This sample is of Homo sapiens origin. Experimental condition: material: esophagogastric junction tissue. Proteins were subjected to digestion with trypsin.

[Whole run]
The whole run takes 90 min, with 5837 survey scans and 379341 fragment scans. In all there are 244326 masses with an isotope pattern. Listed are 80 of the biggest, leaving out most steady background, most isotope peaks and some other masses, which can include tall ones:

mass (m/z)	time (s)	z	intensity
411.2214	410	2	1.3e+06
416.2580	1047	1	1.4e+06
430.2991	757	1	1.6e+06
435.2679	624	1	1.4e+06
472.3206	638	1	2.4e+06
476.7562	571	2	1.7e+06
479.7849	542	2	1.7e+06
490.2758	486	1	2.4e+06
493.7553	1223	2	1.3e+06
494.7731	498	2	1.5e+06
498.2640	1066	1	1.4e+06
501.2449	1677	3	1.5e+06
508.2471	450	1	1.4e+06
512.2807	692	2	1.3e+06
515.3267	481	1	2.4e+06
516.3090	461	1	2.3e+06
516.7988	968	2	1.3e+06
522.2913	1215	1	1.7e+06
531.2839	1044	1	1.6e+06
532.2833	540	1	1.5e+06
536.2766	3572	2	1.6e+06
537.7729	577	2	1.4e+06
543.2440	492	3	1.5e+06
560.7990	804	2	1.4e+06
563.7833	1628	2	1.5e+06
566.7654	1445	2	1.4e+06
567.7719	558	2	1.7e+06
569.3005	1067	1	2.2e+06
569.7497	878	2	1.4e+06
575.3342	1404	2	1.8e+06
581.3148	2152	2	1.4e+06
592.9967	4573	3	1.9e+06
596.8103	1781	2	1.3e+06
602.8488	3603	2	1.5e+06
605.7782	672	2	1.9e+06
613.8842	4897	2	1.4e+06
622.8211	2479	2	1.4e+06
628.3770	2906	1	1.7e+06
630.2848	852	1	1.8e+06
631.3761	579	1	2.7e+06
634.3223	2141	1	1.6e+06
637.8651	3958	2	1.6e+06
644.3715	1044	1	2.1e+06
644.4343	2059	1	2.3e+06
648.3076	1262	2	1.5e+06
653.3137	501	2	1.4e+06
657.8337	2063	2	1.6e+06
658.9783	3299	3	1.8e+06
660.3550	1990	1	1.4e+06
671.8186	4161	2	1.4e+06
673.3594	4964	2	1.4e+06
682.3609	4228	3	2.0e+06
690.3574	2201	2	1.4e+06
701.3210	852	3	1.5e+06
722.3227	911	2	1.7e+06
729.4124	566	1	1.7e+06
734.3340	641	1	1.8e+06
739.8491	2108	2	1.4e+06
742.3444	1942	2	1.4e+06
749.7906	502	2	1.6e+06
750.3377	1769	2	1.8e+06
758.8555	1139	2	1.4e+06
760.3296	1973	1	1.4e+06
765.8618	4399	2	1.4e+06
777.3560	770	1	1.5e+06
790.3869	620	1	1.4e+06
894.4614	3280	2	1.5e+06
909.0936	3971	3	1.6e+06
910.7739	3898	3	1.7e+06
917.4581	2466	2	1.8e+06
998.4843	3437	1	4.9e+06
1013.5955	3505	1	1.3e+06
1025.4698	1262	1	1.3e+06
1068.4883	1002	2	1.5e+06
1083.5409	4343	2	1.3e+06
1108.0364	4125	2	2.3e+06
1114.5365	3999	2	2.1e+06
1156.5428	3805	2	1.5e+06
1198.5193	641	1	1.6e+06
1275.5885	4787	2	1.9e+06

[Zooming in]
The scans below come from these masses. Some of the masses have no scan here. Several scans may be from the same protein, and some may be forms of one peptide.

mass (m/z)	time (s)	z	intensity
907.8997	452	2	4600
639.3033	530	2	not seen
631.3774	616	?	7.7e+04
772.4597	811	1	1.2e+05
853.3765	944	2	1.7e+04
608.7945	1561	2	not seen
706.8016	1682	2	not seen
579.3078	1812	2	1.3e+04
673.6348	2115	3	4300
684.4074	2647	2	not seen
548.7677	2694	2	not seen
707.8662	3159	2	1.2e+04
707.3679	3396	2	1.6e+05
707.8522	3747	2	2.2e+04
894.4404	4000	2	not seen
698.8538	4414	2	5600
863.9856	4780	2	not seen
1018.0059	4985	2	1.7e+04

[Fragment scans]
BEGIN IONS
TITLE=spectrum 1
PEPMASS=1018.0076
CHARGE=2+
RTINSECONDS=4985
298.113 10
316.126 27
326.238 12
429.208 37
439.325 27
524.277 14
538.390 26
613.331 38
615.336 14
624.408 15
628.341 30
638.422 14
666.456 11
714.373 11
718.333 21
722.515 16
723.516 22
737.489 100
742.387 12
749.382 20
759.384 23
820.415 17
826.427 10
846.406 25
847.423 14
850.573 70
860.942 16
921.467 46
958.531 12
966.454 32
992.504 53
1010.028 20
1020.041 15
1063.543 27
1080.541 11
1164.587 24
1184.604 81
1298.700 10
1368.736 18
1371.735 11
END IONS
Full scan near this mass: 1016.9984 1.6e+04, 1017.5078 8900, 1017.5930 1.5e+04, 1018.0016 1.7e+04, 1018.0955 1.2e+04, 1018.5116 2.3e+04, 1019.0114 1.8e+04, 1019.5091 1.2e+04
Match: EWLLAEETAATASAIEAMK
Match confidence: 99%
Protein: TRIO and F-actin-binding protein (TRIOBP, Q9H2D6)
Fragment matches:
  298.11 b2-H2O
  316.13 b2
  429.21 b3
  524.28 b4-H2O
  613.33 b5
  749.38 y7
  820.42 y8
  921.47 y9
  992.50 y10
  1063.54 y11
  1164.59 y12

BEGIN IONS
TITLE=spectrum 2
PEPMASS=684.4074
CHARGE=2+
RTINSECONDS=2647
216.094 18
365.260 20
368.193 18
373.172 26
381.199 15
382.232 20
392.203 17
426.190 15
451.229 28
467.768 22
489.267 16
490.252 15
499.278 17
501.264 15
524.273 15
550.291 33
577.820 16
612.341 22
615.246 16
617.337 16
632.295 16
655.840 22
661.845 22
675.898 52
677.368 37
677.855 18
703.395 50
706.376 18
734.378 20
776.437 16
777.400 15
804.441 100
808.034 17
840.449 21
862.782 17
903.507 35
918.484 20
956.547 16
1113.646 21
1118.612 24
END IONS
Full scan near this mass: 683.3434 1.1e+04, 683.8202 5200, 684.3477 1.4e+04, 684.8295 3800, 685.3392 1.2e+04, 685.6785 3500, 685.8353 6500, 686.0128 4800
Match: RVPLTALLNQSR
Match confidence: 60%
Protein: TRIO and F-actin-binding protein (TRIOBP, Q9H2D6), if the peptide is right
Fragment matches:
  617.34 y5
  675.90 precursor-NH3^2

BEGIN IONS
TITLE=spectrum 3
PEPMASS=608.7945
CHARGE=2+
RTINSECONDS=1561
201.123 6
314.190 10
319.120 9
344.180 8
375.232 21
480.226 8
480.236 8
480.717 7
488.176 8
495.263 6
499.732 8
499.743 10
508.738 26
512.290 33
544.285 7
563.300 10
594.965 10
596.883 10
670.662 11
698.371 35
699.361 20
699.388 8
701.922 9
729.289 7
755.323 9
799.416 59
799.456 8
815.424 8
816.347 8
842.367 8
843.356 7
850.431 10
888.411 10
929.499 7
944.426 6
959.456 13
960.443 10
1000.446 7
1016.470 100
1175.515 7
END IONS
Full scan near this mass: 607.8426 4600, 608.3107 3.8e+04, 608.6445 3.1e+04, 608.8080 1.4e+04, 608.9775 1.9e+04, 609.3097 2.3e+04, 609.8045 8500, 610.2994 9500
Match: SLGC(cam)TWHSLR
Match confidence: 99%
Protein: Interferon-inducible double-stranded RNA-dependent protein kinase activator A (PRKRA, O75569)
Fragment matches:
  201.12 b2
  375.23 y3
  480.23 y7^2
  495.26 y4-NH3
  499.73 y8-H2O^2
  508.74 y8^2
  512.29 y4
  698.37 y5
  799.42 y6
  842.37 b7
  959.46 y7
  1016.47 y8

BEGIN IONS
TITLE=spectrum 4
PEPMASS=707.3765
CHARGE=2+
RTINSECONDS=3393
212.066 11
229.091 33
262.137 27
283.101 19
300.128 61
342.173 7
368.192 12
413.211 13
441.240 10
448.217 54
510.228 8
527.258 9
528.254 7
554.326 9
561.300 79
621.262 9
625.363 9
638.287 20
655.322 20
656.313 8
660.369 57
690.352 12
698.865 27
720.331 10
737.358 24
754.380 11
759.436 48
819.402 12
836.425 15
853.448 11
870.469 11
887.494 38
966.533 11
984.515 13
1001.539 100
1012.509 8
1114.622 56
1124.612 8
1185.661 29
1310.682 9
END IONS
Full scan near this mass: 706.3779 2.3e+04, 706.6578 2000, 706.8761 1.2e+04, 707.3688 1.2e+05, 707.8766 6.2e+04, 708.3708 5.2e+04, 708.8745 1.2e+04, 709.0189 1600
Match: NNALNQVVLWDK
Match confidence: 99%
Protein: Signal peptidase complex subunit 3 (SPCS3, P61009)
Fragment matches:
  212.07 b2-NH3
  229.09 b2
  262.14 y2
  283.10 b3-NH3
  300.13 b3
  342.17 internal-NQV
  413.21 b4
  441.24 internal-NQVV
  448.22 y3
  510.23 b5-NH3
  527.26 b5
  561.30 y4
  638.29 b6-NH3
  655.32 b6
  660.37 y5
  698.87 precursor-NH3^2
  737.36 b7-NH3
  754.38 b7
  759.44 y6
  836.43 b8-NH3
  853.45 b8
  870.47 y7-NH3
  887.49 y7
  966.53 b9
  984.52 y8-NH3
  1001.54 y8
  1114.62 y9
  1185.66 y10

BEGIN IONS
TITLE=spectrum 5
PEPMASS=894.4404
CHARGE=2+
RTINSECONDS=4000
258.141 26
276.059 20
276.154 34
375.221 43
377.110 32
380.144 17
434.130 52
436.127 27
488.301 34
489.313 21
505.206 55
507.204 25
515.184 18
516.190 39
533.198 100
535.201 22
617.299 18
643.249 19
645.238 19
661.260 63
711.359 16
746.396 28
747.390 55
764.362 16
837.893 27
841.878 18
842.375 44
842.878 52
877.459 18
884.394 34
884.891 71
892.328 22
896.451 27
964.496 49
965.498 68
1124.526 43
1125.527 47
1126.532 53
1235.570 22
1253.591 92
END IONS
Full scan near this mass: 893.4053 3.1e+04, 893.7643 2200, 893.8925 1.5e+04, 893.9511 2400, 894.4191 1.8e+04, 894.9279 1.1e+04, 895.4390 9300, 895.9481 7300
Match: IPELEEAELFAEGQGR
Match confidence: 90%
Protein: Piezo-type mechanosensitive ion channel component 1 (PIEZO1, Q92508)
Fragment matches:
  617.30 y6
  711.36 b6
  764.36 y7
  837.89 y15^2
  877.46 y8
Apparently also in the isolation window: TC(cam)DGVQC(cam)AFEELVEK (2+), giving y2 276.15, y3 375.22, b3 377.11, b4 434.13, b5 533.20, b6 661.26, y6 746.40, b8 892.33, y8 964.50, y9 1124.53

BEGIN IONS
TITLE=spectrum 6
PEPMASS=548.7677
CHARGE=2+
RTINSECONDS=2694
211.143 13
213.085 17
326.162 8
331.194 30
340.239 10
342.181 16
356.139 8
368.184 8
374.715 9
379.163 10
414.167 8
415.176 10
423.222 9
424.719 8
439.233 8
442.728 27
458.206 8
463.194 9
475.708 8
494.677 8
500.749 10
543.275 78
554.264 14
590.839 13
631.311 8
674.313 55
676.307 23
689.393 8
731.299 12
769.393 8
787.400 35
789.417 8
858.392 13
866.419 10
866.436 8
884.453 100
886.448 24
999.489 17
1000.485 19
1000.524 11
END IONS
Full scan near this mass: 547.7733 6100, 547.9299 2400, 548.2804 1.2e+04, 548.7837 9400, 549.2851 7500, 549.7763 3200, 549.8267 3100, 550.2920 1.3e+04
Match: PDPLMPDPSK
Match confidence: 99%
Protein: Interferon-inducible double-stranded RNA-dependent protein kinase activator A (PRKRA, O75569)
Fragment matches:
  211.14 internal-PL
  213.09 b2
  331.19 y3
  342.18 internal-PLM
  423.22 b4
  439.23 internal-PLMP
  442.73 y8^2
  543.28 y5
  554.26 b5
  674.31 y6
  769.39 y7-H2O
  787.40 y7
  866.44 y8-H2O
  884.45 y8
  999.49 y9
  1000.49 y9 isotope

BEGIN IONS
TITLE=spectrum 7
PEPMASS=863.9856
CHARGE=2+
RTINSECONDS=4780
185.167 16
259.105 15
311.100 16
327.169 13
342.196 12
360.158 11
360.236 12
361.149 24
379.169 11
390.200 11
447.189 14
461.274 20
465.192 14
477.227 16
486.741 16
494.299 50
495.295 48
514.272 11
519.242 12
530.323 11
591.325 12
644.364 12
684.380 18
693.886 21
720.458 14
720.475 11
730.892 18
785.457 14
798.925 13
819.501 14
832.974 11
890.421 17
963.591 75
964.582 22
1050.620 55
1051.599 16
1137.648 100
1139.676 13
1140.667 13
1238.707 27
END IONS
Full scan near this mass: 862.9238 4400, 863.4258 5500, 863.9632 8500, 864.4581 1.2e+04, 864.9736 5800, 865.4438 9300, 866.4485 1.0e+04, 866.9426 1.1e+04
Match: LVEFTSSGSVLLFVTK
Match confidence: 90%
Protein: ATP-dependent RNA helicase DDX42 (DDX42, Q86XP3)
Fragment matches:
  185.17 a2
  342.20 b3
  461.27 internal-LFVT
  494.30 y4
  684.38 y13-H2O^2
  720.46 y6
  798.93 y15-NH3^2
  890.42 b9-H2O
  963.59 y9
  1050.62 y10
  1137.65 y11
  1238.71 y12

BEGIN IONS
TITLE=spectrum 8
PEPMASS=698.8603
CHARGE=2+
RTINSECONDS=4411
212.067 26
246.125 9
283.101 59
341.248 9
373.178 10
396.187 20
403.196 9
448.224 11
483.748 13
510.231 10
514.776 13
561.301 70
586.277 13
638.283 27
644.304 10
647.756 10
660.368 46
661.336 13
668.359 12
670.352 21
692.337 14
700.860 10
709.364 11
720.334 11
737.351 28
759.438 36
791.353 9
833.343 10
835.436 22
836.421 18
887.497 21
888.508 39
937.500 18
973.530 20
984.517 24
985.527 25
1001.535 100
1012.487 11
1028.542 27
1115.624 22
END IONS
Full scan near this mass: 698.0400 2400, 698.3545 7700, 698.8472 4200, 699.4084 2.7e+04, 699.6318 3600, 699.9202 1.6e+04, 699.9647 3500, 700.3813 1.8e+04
Match: N(-nh3)NALNQVVLWDK
Match confidence: 35%
Could also be: NN(-nh3)ALNQVVLWDK - 35%
Protein: Signal peptidase complex subunit 3 (SPCS3, P61009), if the peptide is right
Fragment matches, assuming the first:
  212.07 b2
  283.10 b3
  396.19 b4
  448.22 y3
  510.23 b5
  561.30 y4
  638.28 b6
  660.37 y5
  709.36 a7
  720.33 b7-NH3
  737.35 b7
  759.44 y6
  836.42 b8
  887.50 y7
  984.52 y8-NH3
  985.53 y8-NH3 isotope
  1001.54 y8

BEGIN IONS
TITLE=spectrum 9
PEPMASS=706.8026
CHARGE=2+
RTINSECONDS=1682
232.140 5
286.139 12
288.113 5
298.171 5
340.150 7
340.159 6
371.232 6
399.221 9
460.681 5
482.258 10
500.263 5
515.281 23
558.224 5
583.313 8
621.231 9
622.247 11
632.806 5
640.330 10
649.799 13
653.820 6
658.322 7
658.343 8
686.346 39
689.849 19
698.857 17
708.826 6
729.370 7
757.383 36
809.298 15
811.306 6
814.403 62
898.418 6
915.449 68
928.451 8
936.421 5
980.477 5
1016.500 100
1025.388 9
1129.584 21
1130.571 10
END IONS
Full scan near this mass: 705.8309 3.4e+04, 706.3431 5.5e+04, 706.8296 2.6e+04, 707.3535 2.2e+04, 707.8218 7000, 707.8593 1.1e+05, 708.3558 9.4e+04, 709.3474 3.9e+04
Match: GFIASQGMGN(deam)GC(cam)GR
Match confidence: 35%
Protein: TRIO and F-actin-binding protein (TRIOBP, Q9H2D6), if the peptide is right
Fragment matches:
  232.14 y2
  621.23 y6
  809.30 y8

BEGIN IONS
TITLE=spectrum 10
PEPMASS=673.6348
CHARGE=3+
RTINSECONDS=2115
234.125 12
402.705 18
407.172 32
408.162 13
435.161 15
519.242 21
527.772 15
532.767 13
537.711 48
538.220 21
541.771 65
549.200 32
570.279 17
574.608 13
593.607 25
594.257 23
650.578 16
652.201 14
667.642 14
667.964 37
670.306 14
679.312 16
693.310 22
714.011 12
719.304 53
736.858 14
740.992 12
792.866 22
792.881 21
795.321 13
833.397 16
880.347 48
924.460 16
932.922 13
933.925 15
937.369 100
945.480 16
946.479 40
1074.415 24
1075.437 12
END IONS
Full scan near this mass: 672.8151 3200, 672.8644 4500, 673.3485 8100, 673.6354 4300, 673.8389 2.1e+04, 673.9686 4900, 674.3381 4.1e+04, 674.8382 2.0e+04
Match: (pyro)-QEGHNLGLLHGDMDQSER
Match confidence: 99%
Protein: ATP-dependent RNA helicase DDX42 (DDX42, Q86XP3)
Fragment matches:
  435.16 b4
  532.77 b10-H2O^2
  537.71 y9^2
  541.77 b10^2
  549.20 b5
  570.28 b11^2
  593.61 y16^3
  594.26 y10^2
  667.64 precursor-H2O^3
  667.96 precursor-NH3^3
  670.31 y12-H2O^2
  679.31 y12^2
  693.31 b13^2
  719.30 b7
  792.88 y14^2
  880.35 y7
  937.37 y8
  945.48 b9
  1074.42 y9

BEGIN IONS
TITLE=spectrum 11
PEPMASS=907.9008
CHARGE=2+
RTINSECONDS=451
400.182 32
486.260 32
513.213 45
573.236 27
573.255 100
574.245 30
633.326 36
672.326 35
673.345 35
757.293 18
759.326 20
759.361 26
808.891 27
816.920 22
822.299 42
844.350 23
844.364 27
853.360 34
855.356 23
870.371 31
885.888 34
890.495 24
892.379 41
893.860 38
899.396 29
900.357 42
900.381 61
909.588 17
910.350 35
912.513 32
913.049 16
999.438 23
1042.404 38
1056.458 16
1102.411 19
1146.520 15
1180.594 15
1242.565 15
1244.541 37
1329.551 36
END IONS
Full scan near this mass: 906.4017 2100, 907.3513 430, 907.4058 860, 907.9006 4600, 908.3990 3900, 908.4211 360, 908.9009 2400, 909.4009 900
Match: KAEEDPEAADSGEPQNK
Match confidence: 90%
Protein: Telomeric repeat-binding factor 2-interacting protein 1 (TERF2IP, Q9NYB0)
Fragment matches:
  486.26 y4
  573.26 b5
  672.33 y6
  759.36 y7
  853.36 b8-NH3
  870.37 b8
  899.40 precursor-NH3^2
  999.44 y10-NH3
  1056.46 b10
  1242.57 y12
  1329.55 b13

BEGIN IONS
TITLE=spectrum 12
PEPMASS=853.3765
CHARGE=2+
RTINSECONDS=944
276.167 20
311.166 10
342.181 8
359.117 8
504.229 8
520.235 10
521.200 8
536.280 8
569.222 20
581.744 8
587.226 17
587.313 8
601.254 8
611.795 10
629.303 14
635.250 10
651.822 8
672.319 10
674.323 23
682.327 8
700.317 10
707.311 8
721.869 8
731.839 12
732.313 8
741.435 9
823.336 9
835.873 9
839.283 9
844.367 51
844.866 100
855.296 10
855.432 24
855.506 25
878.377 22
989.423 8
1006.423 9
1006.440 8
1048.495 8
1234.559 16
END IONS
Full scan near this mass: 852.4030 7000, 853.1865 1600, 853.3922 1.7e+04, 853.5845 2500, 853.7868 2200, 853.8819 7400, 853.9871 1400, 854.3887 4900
Match: QDDIDLQKDDEDTR
Match confidence: 99%
Protein: Telomeric repeat-binding factor 2-interacting protein 1 (TERF2IP, Q9NYB0)
Fragment matches:
  276.17 y2
  359.12 b3
  520.24 y4
  569.22 b5-H2O
  587.23 b5
  672.32 a6
  674.32 y11^2
  700.32 b6
  731.84 y12^2
  844.37 precursor-H2O^2
  844.87 precursor-NH3^2
  878.38 y7
  989.42 y8-NH3
  1006.44 y8
  1234.56 y10

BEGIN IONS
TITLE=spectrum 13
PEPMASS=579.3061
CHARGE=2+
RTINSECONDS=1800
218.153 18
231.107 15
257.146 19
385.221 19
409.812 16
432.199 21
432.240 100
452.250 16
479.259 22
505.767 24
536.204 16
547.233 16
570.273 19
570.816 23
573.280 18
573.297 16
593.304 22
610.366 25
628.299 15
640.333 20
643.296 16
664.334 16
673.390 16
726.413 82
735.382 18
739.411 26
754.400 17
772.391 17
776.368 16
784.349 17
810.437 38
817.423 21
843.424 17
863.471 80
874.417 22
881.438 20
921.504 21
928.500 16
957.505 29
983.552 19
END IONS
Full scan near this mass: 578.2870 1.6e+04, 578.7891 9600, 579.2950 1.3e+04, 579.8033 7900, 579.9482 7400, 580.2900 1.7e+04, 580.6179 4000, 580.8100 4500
Match: FFHDILHTK
Match confidence: 98%
Protein: Piezo-type mechanosensitive ion channel component 1 (PIEZO1, Q92508)
Fragment matches:
  385.22 y3
  432.20 b3
  432.24 y7^2
  479.26 internal-HDIL
  505.77 y8^2
  547.23 b4
  726.41 y6
  863.47 y7

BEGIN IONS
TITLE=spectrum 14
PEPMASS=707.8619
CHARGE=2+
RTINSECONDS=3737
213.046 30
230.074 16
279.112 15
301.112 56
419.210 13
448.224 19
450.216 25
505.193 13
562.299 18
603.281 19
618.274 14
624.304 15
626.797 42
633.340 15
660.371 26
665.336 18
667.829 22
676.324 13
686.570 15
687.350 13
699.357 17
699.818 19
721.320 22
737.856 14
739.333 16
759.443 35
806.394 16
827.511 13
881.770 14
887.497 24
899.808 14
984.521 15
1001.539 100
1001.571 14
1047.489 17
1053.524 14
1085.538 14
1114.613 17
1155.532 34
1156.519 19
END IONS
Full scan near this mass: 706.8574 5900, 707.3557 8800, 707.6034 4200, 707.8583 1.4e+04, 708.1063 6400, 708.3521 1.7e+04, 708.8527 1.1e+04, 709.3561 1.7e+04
Relative to scan 4, this peptide measures about 0.97 Da heavier. The peaks in common include scan 4's y3, y5, y6, y7, y8 and y9.
Match: NN(deam)ALNQVVLWDK
Match confidence: 55%
Could also be: N(deam)NALNQVVLWDK - 45%
Protein: Signal peptidase complex subunit 3 (SPCS3, P61009)
Fragment matches, assuming the first:
  230.07 b2
  301.11 b3
  448.22 y3
  660.37 y5
  699.36 precursor-NH3^2
  759.44 y6
  887.50 y7
  984.52 y8-NH3
  1001.54 y8
  1114.61 y9

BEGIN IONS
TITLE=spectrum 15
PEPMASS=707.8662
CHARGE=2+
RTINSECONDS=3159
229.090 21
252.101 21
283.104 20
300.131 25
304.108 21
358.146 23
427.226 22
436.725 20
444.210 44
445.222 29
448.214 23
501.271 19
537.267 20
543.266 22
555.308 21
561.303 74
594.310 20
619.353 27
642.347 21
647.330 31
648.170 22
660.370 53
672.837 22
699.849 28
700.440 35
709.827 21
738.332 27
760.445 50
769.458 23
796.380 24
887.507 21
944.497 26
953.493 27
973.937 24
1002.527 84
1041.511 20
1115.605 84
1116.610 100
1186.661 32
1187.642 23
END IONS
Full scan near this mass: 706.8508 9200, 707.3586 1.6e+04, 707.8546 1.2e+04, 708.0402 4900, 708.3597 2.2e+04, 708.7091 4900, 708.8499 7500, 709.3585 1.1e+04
Relative to scan 4, the neutral mass is about 0.98 Da heavier. Recurring here: scan 4's b2, b3, y3, y4, y5 and y7. Shifted by that mass: that scan's y8 to 1002.53, y9 to 1115.61, y10 to 1186.66.
Match: NNALN(deam)QVVLWDK
Match confidence: 98%
Protein: Signal peptidase complex subunit 3 (SPCS3, P61009)
Fragment matches:
  229.09 b2
  283.10 b3-NH3
  300.13 b3
  448.21 y3
  561.30 y4
  642.35 y11-NH3^2
  660.37 y5
  738.33 b7-NH3
  887.51 y7
  1002.53 y8
  1115.61 y9
  1116.61 y9 isotope
  1186.66 y10

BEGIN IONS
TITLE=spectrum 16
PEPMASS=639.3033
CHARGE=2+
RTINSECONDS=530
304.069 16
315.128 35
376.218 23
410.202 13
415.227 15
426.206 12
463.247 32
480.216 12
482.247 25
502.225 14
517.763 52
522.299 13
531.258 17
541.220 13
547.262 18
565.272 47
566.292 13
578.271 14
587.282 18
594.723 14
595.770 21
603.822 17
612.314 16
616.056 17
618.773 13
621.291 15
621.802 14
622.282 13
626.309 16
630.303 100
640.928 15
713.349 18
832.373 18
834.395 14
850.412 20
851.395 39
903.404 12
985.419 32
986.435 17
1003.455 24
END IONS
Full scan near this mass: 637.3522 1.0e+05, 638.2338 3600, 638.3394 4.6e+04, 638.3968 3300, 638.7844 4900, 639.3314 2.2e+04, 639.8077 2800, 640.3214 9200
Match: ENALHSYSTQK
Match confidence: 99%
Protein: TRIO and F-actin-binding protein (TRIOBP, Q9H2D6)
Fragment matches:
  315.13 b3
  376.22 y3
  410.20 b4-H2O
  463.25 y4
  482.25 y8^2
  502.23 b9^2
  517.76 y9^2
  547.26 b5-H2O
  565.27 b5
  626.31 y5
  630.30 precursor-H2O^2
  713.35 y6
  850.41 y7
  985.42 b9-H2O
  986.44 b9-NH3
  1003.46 b9

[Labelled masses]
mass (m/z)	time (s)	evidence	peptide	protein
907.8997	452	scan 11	KAEEDPEAADSGEPQNK	TERF2IP
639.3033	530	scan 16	ENALHSYSTQK	TRIOBP
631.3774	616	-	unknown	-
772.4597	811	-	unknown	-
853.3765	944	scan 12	QDDIDLQKDDEDTR	TERF2IP
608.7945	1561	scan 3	SLGC(cam)TWHSLR	PRKRA
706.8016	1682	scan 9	GFIASQGMGN(deam)GC(cam)GR (only a guess)	TRIOBP, if the peptide is right
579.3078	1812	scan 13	FFHDILHTK	PIEZO1
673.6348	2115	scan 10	(pyro)-QEGHNLGLLHGDMDQSER	DDX42
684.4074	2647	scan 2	RVPLTALLNQSR (uncertain)	TRIOBP, if the peptide is right
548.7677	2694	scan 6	PDPLMPDPSK	PRKRA
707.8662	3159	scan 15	NNALN(deam)QVVLWDK	SPCS3
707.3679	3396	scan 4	NNALNQVVLWDK	SPCS3
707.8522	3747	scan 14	NN(deam)ALNQVVLWDK (site uncertain)	SPCS3
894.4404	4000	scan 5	IPELEEAELFAEGQGR	PIEZO1
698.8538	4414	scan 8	N(-nh3)NALNQVVLWDK (only a guess)	SPCS3, if the peptide is right
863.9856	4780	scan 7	LVEFTSSGSVLLFVTK	DDX42
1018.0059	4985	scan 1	EWLLAEETAATASAIEAMK	TRIOBP

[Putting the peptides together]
- Scans 1 and 16: 2 peptides of TRIO and F-actin-binding protein (TRIOBP, Q9H2D6). These scans cover residues 1903-1913 and 2145-2163 of its 2365 residues. Scans 2 and 9 may belong here too.
- Scans 3 and 6: 2 peptides of Interferon-inducible double-stranded RNA-dependent protein kinase activator A (PRKRA, O75569). These scans cover residues 110-119 and 210-219 of its 313 residues.
- Scans 5 and 13: 2 peptides of Piezo-type mechanosensitive ion channel component 1 (PIEZO1, Q92508). These scans cover residues 1656-1671 and 1945-1953 of its 2521 residues.
- Scans 7 and 10: 2 peptides of ATP-dependent RNA helicase DDX42 (DDX42, Q86XP3). These scans cover residues 492-507 and 520-537 of its 938 residues.
- Scans 11 and 12: 2 peptides of Telomeric repeat-binding factor 2-interacting protein 1 (TERF2IP, Q9NYB0). These scans cover residues 212-228 and 365-378 of its 399 residues.